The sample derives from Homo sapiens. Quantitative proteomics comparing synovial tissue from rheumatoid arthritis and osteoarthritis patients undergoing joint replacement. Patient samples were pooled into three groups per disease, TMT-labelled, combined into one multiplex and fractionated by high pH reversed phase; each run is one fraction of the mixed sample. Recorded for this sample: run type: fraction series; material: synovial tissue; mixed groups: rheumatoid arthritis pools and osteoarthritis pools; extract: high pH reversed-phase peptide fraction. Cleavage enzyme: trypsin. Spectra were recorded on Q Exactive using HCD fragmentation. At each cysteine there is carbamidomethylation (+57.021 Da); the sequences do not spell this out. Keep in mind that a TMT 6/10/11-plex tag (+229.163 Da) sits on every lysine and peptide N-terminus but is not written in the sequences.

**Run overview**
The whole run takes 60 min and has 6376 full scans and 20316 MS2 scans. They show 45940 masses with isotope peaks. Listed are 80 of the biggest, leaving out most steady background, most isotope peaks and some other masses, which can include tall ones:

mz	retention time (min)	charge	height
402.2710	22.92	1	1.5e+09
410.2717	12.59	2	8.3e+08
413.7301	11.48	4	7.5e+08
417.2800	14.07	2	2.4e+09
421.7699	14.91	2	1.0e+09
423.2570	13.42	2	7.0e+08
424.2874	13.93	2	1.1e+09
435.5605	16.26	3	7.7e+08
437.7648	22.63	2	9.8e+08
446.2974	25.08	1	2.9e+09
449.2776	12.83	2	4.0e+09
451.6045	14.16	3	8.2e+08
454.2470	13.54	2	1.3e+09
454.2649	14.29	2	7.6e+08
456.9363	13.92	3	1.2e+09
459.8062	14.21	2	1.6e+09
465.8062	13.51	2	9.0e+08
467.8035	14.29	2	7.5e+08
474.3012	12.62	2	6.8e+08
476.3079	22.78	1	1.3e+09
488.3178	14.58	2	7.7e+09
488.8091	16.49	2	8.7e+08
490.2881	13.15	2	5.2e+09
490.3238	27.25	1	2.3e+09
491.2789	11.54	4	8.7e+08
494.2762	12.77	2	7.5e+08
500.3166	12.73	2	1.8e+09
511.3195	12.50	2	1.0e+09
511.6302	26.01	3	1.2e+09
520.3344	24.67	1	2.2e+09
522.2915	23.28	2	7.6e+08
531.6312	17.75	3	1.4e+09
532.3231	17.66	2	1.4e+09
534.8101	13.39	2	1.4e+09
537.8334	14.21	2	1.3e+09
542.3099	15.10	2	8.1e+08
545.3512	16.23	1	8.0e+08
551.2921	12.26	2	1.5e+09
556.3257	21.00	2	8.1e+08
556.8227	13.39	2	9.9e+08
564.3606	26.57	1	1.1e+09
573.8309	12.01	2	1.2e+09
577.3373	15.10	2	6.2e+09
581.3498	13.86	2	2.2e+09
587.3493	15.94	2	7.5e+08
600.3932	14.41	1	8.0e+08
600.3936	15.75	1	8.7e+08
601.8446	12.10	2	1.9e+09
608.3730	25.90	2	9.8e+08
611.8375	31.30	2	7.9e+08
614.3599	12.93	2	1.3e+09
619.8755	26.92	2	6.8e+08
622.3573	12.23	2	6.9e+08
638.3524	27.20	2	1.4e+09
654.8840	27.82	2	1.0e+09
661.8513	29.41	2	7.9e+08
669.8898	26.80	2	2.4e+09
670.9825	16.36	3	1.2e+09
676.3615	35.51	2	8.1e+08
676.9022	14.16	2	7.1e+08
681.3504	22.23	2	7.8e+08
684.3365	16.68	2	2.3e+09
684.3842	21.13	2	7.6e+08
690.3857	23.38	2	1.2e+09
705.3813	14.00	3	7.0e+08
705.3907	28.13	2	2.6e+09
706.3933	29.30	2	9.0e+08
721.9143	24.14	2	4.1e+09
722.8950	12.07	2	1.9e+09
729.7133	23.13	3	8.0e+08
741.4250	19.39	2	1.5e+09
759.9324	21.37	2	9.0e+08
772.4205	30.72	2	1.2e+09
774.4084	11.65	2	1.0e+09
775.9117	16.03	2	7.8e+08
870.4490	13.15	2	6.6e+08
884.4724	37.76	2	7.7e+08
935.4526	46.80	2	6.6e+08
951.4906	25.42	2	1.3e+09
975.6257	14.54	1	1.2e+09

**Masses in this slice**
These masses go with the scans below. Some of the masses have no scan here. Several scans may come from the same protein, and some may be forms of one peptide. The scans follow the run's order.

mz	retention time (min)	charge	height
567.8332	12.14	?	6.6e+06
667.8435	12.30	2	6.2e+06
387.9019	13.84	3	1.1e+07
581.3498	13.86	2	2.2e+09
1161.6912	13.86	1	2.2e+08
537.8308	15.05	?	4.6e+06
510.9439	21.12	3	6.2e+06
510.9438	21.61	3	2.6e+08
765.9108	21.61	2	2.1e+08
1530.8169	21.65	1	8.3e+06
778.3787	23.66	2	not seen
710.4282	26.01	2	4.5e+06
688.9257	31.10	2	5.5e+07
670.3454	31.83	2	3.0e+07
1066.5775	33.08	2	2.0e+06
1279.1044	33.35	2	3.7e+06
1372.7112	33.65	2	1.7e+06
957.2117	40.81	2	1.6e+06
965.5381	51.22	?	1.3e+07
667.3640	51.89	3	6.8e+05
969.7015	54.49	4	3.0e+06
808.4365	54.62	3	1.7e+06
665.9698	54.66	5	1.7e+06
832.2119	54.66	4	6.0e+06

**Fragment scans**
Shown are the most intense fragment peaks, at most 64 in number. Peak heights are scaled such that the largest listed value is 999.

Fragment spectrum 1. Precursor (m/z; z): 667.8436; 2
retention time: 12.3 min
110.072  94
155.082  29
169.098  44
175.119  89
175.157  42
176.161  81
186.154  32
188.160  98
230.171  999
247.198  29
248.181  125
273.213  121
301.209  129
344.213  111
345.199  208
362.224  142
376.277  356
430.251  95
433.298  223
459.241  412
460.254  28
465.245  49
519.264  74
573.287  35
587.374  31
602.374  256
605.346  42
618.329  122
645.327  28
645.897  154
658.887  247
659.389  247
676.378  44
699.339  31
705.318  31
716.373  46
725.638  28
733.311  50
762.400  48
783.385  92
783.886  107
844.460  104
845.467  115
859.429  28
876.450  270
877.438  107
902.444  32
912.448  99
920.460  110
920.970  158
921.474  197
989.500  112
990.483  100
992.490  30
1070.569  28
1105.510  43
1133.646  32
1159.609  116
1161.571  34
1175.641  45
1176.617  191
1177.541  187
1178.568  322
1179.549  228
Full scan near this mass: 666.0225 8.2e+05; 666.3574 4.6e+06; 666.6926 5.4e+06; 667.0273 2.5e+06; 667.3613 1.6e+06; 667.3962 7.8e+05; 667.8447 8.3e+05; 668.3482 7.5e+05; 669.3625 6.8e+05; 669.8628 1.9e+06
Rank 1: N(deam)NNCPEK
How sure: 0.60
Not ruled out: NN(deam)NCPEK (0.35)
The doubt is over which residue is modified.
Peak annotations for the leading candidate: 230.171 tag ion, 345.199 b1, 376.277 y1, 459.241 b2, 573.287 b3, 602.374 y3, 705.318 a4, 733.311 b4, 762.400 y4, 859.429 y5-NH3, 876.450 y5, 990.483 y6

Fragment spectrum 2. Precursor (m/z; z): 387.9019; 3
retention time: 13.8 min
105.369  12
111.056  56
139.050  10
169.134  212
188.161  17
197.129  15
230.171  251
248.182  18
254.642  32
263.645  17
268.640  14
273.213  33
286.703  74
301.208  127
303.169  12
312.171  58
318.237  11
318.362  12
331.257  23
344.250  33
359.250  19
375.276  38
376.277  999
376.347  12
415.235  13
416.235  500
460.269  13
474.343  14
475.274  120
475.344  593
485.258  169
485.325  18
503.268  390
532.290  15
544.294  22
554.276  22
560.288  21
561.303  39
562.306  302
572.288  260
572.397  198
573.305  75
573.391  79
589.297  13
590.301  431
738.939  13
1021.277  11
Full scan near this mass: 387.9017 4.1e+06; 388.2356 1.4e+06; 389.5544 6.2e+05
Rank 1: ADSSPVK
How sure: 0.99
Peak annotations: 169.134 internal-PV-CO, 197.129 internal-PV, 230.171 tag ion, 273.213 a1, 286.703 y3 2+, 301.208 b1, 359.250 y1-NH3, 376.277 y1, 416.235 b2, 475.274 a3, 475.344 y2, 485.258 b3-H2O, 503.268 b3, 562.306 a4, 572.288 b4-H2O, 572.397 y3, 590.301 b4

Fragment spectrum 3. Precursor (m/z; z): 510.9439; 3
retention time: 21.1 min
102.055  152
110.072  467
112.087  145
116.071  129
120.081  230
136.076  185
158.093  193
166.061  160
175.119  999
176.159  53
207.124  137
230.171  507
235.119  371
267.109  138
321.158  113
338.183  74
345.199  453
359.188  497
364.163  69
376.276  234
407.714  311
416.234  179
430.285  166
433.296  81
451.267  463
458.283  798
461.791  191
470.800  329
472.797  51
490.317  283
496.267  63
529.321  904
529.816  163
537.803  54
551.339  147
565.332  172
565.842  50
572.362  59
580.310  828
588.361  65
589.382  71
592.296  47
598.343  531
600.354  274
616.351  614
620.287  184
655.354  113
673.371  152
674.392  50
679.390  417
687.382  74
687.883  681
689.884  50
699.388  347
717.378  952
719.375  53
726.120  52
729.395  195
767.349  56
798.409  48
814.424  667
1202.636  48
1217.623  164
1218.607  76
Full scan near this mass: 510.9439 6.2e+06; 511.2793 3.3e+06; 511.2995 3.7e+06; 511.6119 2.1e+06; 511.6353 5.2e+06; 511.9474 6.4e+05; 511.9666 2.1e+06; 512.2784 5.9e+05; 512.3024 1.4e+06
Rank 1: DIASTPHELYR
How sure: 0.99
Peak annotations: 102.055 E immonium, 110.072 H immonium, 112.087 R-NH3 immonium, 136.076 Y immonium, 158.093 y1-NH3, 175.119 y1, 207.124 internal-PH-CO, 230.171 tag ion, 235.119 internal-PH, 267.109 internal-HE, 321.158 y2-NH3, 338.183 y2, 345.199 b1, 359.188 y5 2+, 364.163 internal-PHE, 407.714 y6 2+, 430.285 a2, 451.267 y3, 458.283 b2, 529.321 b3, 580.310 y4, 588.361 a4, 598.343 b4-H2O, 616.351 b4, 699.388 b5-H2O, 814.424 y6

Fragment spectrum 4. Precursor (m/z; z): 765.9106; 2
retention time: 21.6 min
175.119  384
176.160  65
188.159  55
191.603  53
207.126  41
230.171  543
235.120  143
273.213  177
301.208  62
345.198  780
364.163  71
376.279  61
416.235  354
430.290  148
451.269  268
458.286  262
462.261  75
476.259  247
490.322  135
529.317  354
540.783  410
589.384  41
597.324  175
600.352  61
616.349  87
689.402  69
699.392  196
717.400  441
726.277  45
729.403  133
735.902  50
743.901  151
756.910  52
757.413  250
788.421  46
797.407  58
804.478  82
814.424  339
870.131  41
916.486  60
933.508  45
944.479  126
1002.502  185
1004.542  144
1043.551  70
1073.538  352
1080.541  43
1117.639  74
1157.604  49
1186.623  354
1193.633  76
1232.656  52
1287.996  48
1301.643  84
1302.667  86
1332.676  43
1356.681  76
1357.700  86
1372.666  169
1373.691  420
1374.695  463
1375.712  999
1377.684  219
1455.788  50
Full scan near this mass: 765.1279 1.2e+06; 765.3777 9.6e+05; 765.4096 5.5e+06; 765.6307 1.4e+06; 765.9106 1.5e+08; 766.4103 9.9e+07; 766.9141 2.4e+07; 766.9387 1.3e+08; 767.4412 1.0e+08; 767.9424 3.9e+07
Same neutral mass as scan 3, in a different charge state and at about the same time. The peaks in common include that scan's b1, b2, b3, b4, y1, y3 and y6.
Rank 1: DIASTPHELYR
How sure: 0.99
Peak annotations: 175.119 y1, 207.126 internal-PH-CO, 230.171 tag ion, 235.120 internal-PH, 345.198 b1, 364.163 internal-PHE, 430.290 a2, 451.269 y3, 458.286 b2, 476.259 b7 2+, 529.317 b3, 540.783 b8 2+, 597.324 b9 2+, 616.349 b4, 689.402 a5, 699.392 b5-H2O, 717.400 b5, 756.910 precursor-H2O 2+, 797.407 y6-NH3, 814.424 y6, 933.508 b7-H2O, 1002.502 y8, 1073.538 y9, 1080.541 b8, 1186.623 y10, 1193.633 b9, 1356.681 b10

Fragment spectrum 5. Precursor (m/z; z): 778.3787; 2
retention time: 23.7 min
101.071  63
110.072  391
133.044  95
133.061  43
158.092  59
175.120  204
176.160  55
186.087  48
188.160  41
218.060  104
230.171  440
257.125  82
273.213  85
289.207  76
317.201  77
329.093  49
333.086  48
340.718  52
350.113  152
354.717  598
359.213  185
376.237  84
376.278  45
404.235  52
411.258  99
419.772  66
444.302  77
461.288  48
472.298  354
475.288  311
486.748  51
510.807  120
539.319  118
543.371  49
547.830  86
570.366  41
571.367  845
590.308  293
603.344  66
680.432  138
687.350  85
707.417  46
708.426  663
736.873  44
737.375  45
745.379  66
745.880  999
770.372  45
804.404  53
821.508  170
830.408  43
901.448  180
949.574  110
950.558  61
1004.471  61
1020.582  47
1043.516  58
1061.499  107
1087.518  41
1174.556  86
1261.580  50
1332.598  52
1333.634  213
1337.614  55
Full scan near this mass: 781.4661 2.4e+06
Rank 1: unassigned

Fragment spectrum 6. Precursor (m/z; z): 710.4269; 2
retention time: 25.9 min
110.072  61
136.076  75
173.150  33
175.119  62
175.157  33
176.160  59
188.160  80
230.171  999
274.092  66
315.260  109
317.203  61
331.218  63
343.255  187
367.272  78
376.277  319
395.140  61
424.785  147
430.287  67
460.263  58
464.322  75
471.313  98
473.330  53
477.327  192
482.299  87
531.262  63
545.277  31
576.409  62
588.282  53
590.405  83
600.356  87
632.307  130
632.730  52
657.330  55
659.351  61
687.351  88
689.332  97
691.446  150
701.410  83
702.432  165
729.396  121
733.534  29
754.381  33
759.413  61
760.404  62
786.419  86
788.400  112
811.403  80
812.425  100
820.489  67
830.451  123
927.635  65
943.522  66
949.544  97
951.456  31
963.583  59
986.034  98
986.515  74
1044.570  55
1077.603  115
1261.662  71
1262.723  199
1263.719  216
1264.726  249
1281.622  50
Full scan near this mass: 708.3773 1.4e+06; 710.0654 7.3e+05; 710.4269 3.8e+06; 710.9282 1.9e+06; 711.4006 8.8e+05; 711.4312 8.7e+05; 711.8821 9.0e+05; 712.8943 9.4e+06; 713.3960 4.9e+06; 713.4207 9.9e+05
Rank 1: LQEETLTK
How sure: 0.99
Peak annotations: 230.171 tag ion, 315.260 a1, 343.255 b1, 376.277 y1, 471.313 b2, 477.327 y2, 590.405 y3, 600.356 b3, 691.446 y4, 701.410 precursor-H2O 2+, 729.396 b4, 812.425 b5-H2O, 820.489 y5, 830.451 b5, 943.522 b6, 949.544 y6, 1044.570 b7, 1077.603 y7

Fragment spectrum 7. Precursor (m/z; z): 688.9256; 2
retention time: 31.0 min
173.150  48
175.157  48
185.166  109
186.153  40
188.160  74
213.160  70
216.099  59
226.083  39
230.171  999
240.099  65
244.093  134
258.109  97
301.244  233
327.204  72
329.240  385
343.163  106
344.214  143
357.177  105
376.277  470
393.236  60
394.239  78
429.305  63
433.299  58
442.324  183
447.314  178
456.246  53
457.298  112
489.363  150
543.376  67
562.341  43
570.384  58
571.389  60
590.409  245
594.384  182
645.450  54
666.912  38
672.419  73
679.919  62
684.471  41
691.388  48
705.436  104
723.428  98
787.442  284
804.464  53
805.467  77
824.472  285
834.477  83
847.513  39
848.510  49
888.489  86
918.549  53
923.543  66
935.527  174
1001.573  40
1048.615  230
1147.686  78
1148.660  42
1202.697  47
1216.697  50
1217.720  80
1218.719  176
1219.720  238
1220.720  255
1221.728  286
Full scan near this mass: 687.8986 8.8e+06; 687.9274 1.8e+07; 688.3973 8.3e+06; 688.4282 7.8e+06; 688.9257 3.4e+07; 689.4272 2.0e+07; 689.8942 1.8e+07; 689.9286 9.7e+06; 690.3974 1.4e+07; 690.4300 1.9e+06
Rank 1: VLSEELTK
How sure: 0.40
Not ruled out: VLSEETLK (0.05)
The order of two neighbouring residues is in doubt.
Peak annotations for the leading candidate: 230.171 tag ion, 301.244 a1, 329.240 b1, 376.277 y1, 442.324 b2, 590.409 y3, 679.919 precursor-H2O 2+, 787.442 b5, 935.527 y6, 1001.573 b7, 1048.615 y7

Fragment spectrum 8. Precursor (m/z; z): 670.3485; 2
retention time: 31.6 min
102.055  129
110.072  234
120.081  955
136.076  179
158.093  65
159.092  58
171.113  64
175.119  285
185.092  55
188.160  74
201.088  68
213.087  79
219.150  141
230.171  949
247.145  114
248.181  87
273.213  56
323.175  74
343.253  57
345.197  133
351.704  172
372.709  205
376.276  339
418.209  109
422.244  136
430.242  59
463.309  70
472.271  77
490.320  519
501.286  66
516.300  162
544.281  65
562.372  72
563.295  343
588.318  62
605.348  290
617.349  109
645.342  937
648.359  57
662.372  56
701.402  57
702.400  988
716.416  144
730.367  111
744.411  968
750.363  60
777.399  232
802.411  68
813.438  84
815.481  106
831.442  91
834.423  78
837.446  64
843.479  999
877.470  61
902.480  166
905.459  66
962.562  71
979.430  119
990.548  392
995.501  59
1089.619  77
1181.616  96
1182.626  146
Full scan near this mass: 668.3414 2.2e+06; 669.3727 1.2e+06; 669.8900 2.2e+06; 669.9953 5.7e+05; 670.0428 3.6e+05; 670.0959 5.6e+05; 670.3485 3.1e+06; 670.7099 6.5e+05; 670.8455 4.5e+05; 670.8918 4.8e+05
Rank 1: DLGFN(deam)GAPYR
How sure: 0.80
Peak annotations: 120.081 F immonium, 136.076 Y immonium, 158.093 y1-NH3, 175.119 y1, 230.171 tag ion, 345.197 b1, 418.209 y3-NH3, 563.295 y5, 662.372 b4, 777.399 b5, 834.423 b6, 877.470 a7, 905.459 b7, 995.501 y9

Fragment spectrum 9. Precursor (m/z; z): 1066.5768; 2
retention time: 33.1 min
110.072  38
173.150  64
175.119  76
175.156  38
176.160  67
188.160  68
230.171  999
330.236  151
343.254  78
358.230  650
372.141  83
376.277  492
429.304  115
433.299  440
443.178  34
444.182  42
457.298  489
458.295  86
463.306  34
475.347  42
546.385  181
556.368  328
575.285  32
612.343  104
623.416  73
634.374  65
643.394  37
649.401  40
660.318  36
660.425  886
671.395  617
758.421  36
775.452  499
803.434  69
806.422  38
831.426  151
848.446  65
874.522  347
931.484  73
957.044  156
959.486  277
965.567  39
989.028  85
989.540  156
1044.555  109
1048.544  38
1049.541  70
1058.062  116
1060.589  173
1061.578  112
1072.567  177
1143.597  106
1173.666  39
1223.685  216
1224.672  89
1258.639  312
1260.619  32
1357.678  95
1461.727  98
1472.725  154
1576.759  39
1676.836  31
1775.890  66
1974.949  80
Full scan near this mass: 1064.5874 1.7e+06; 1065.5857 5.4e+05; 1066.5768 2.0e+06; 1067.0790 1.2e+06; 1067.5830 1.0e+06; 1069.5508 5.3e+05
Rank 1: QVVDCQLADVN(deam)NIGK
How sure: 0.99
Peak annotations: 230.171 tag ion, 330.236 a1, 358.230 b1, 376.277 y1, 429.304 a2, 433.299 y2, 457.298 b2, 546.385 y3, 556.368 b3, 643.394 y4-NH3, 660.425 y4, 671.395 b4, 758.421 y5-NH3, 775.452 y5, 803.434 a5, 831.426 b5, 874.522 y6, 931.484 a6, 959.486 b6, 989.540 y7, 1058.062 precursor-NH3 2+, 1060.589 y8, 1072.567 b7, 1143.597 b8, 1173.666 y9, 1258.639 b9, 1472.725 b11

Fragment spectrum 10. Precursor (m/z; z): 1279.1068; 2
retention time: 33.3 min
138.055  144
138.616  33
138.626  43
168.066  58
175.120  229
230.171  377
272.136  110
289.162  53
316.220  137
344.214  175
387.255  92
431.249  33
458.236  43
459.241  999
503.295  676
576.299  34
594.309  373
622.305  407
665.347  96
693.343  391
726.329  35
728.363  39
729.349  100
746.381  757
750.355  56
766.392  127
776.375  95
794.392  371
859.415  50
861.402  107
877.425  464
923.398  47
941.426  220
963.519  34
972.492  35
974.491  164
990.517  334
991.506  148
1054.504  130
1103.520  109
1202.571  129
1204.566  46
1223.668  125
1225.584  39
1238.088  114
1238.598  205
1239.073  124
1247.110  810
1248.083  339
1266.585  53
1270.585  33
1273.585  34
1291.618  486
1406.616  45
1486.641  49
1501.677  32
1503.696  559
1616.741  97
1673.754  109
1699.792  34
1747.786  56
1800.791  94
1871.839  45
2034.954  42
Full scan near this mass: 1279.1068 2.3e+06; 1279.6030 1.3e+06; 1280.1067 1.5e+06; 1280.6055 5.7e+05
Rank 1: NDYATM(ox)LPDSTEIDQDTINR
How sure: 0.99
Peak annotations: 175.120 y1, 230.171 tag ion, 272.136 y2-NH3, 289.162 y2, 316.220 a1, 344.214 b1, 431.249 a2, 459.241 b2, 503.295 y4, 594.309 a3, 622.305 b3, 665.347 a4, 693.343 b4, 728.363 y6-H2O, 729.349 y6-NH3, 746.381 y6, 766.392 a5, 776.375 b5-H2O, 794.392 b5, 861.402 y7, 877.425 b6-CH4SO, 941.426 b6, 974.491 y8, 990.517 b7-CH4SO, 1054.504 b7, 1103.520 y9, 1204.566 y10, 1238.598 a9, 1247.110 precursor-CH4SO 2+, 1266.585 b9, 1270.585 precursor-NH3 2+, 1291.618 y11, 1503.696 y13, 2034.954 y18-CH4SO

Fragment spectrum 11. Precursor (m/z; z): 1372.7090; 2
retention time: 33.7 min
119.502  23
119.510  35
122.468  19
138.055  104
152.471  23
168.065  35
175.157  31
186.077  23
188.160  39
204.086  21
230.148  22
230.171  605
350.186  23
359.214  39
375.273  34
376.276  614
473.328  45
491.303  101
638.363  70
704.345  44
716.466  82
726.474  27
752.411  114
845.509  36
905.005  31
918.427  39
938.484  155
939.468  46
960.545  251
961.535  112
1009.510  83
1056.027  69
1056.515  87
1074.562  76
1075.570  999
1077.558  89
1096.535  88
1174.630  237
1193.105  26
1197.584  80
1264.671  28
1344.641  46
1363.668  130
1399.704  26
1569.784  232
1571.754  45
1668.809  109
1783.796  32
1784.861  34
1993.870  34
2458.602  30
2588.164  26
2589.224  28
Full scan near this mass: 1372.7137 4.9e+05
Rank 1: EKEDDVPQFTSAGENFDK picked at isotope +1
How sure: 0.99
Peak annotations: 230.171 tag ion, 359.214 b1, 376.276 y1, 491.303 y2, 638.363 y3, 716.466 b2, 752.411 y4, 845.509 b3, 938.484 y6, 960.545 b4, 1009.510 y7, 1075.570 b5, 1096.535 y8, 1174.630 b6, 1193.105 y17 2+, 1197.584 y9, 1344.641 y10, 1363.668 precursor-NH3 2+, 1569.784 y12

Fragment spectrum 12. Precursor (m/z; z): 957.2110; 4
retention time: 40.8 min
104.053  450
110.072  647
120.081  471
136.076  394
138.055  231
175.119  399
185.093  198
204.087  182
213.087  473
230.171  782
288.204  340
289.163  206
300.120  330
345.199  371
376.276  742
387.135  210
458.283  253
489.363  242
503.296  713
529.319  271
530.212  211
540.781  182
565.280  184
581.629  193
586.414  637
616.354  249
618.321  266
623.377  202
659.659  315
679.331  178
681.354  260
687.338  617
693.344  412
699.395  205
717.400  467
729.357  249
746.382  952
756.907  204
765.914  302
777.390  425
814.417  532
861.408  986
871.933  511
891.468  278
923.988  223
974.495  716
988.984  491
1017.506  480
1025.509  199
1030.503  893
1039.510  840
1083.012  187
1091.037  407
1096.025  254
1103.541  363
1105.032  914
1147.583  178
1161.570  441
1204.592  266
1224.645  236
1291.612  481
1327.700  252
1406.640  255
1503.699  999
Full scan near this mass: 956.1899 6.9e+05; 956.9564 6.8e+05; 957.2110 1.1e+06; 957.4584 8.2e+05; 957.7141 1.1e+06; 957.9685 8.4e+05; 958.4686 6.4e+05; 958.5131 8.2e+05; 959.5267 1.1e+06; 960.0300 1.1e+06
Rank 1: DIASTPHELYRN(deam)DYATMLPDSTEIDQDTINR picked at isotope +1
How sure: 0.90
Peak annotations: 104.053 M immonium, 110.072 H immonium, 136.076 Y immonium, 175.119 y1, 185.093 internal-PD-CO, 213.087 internal-PD, 230.171 tag ion, 289.163 y2, 300.120 internal-PDS, 345.199 b1, 458.283 b2, 503.296 y4, 529.319 b3, 530.212 internal-PDSTE, 540.781 b8 2+, 581.629 b13 3+, 616.354 b4, 618.321 y5, 659.659 b15 3+, 693.344 b16 3+, 699.395 b5-H2O, 717.400 b5, 729.357 y6-NH3, 746.382 y6, 756.907 b11 2+, 814.417 b12 2+, 861.408 y7, 871.933 b13 2+, 974.495 y8, 988.984 b15 2+, 1030.503 b16-H2O 2+, 1039.510 b16 2+, 1096.025 b17-H2O 2+, 1103.541 y9, 1105.032 b17 2+, 1161.570 b18 2+, 1204.592 y10, 1291.612 y11, 1406.640 y12, 1503.699 y13

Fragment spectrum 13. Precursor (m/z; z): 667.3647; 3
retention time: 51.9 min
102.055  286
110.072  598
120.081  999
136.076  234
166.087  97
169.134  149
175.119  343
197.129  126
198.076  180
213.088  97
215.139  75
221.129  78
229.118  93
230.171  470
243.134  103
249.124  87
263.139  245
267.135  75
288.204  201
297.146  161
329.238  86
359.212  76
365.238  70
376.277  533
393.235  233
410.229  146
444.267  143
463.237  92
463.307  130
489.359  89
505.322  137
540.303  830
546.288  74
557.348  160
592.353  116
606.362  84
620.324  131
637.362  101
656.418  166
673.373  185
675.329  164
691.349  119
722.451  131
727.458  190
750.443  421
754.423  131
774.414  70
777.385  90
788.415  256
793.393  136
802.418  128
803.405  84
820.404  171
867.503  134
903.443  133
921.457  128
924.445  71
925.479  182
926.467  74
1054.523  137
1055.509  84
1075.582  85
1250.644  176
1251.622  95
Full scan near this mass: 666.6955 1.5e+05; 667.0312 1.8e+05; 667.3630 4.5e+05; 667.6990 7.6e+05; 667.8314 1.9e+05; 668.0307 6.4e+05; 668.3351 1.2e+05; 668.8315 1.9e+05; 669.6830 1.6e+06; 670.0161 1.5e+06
Rank 1: YFPIPVEHLEEEIR
How sure: 0.99
Peak annotations: 102.055 E immonium, 110.072 H immonium, 120.081 F immonium, 136.076 Y immonium, 169.134 internal-PV-CO, 175.119 y1, 197.129 internal-PV, 215.139 internal-LE-CO, 229.118 internal-VE, 230.171 tag ion, 243.134 internal-LE, 288.204 y2, 365.238 a1, 393.235 b1, 463.237 y7 2+, 540.303 b2, 546.288 y4, 637.362 b3, 673.373 internal-PIPVEH, 675.329 y5, 722.451 a4, 750.443 b4, 788.415 y6, 925.479 y7, 1054.523 y8, 1250.644 y10

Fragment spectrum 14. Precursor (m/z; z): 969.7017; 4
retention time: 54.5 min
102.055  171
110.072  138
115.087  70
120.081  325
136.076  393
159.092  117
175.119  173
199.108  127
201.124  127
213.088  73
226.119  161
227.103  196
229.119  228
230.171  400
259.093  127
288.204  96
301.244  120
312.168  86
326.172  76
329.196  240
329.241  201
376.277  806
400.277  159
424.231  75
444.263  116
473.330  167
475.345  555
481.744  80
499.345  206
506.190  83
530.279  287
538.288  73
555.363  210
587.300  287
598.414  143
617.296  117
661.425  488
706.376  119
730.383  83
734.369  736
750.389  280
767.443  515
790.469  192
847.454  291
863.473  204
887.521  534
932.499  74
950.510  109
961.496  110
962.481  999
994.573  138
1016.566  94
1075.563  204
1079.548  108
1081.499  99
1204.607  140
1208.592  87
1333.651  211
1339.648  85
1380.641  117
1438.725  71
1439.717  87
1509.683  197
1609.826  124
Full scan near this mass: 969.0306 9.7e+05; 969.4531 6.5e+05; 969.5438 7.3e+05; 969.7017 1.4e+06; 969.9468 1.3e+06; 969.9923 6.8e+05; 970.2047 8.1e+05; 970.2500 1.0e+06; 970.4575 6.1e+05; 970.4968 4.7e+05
Rank 1: no reliable match

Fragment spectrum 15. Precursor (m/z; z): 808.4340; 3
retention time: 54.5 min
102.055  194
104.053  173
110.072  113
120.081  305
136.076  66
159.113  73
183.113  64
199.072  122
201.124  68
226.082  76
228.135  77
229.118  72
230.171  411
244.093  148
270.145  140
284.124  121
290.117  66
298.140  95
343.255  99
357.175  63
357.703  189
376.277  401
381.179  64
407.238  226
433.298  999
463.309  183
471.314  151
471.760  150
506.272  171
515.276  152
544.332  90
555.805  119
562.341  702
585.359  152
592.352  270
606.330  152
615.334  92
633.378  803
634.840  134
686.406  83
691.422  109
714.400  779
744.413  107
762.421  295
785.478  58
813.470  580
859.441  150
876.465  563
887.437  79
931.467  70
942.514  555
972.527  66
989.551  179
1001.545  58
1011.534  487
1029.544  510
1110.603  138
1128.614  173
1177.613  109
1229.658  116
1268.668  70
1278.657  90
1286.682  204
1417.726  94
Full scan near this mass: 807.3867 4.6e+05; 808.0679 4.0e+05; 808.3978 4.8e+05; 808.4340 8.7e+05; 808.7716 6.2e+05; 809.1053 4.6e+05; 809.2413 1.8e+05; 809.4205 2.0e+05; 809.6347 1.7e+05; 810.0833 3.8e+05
Rank 1: no peptide assigned

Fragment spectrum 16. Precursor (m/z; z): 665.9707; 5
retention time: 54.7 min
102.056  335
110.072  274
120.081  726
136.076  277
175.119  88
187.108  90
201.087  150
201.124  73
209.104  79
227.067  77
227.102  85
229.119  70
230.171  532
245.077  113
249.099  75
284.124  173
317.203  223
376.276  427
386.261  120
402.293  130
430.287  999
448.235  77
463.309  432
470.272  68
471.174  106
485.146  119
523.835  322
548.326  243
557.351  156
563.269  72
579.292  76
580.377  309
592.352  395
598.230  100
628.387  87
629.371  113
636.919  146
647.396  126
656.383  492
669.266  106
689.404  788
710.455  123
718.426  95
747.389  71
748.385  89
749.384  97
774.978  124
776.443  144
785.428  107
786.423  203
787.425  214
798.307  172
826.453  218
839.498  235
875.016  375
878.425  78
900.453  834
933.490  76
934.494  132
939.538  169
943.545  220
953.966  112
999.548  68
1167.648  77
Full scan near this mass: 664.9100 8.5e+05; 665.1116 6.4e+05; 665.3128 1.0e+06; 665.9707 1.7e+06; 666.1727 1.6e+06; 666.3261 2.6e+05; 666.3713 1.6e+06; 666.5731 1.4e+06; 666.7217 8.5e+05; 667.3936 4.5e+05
Rank 1: SLPEEDVAEIQHAEEFLIKPESK
How sure: 0.99
Peak annotations: 102.056 E immonium, 110.072 H immonium, 120.081 F immonium, 201.087 internal-AE, 209.104 internal-HA, 227.067 internal-ED-H2O, 227.102 internal-PE, 230.171 tag ion, 245.077 internal-ED, 317.203 b1, 376.276 y1, 402.293 a2, 430.287 b2, 463.309 y2, 471.174 internal-PEED, 523.835 y5 2+, 580.377 y6 2+, 592.352 y3, 628.387 a4, 629.371 y12 3+, 636.919 y7 2+, 656.383 b4, 689.404 y4, 710.455 y8 2+, 774.978 y9 2+, 776.443 y16 3+, 785.428 b5, 839.498 y10 2+, 875.016 y11 2+, 900.453 b6, 943.545 y12 2+, 953.966 b15 2+

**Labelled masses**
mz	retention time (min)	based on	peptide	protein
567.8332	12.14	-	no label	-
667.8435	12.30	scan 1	N(deam)NNCPEK (site uncertain)	COL6A2
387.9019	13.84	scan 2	ADSSPVK	IGLC2 (or a close relative)
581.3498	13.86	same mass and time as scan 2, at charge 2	ADSSPVK	IGLC2 (or a close relative)
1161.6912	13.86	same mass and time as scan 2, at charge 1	ADSSPVK	IGLC2 (or a close relative)
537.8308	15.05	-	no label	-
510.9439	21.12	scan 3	DIASTPHELYR	COL6A2
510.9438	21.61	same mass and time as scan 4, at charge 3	DIASTPHELYR	COL6A2
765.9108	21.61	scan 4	DIASTPHELYR	COL6A2
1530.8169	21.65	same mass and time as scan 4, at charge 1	DIASTPHELYR	COL6A2
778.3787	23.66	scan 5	no label	-
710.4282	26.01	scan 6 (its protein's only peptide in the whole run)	LQEETLTK	KHDRBS3 (rests on one peptide)
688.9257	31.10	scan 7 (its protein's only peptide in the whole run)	VLSEELTK (only a guess)	NOD1, if the peptide is right (rests on one peptide)
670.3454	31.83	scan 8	DLGFN(deam)GAPYR (uncertain)	SUPT16H, if the peptide is right
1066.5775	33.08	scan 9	QVVDCQLADVN(deam)NIGK	LAP3
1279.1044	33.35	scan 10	NDYATM(ox)LPDSTEIDQDTINR	COL6A2
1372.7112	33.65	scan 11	EKEDDVPQFTSAGENFDK picked at isotope +1	LAP3
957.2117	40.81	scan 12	DIASTPHELYRN(deam)DYATMLPDSTEIDQDTINR picked at isotope +1	COL6A2
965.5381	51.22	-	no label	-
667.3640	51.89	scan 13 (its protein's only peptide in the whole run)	YFPIPVEHLEEEIR	PTPRE (rests on one peptide)
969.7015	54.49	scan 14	no label	-
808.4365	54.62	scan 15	no label	-
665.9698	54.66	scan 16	SLPEEDVAEIQHAEEFLIKPESK	DKC1
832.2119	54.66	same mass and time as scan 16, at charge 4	SLPEEDVAEIQHAEEFLIKPESK	DKC1

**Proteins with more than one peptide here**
- Scans 1, 3, 4, 10 and 12: 4 peptides of Collagen alpha-2(VI) chain (COL6A2, P12110). These scans cover residues 34-40 and 203-233 of its 1019 residues.
- Scans 9 and 11: 2 peptides of Cytosol aminopeptidase (LAP3, P28838). These scans cover residues 44-61 and 441-455 of its 519 residues.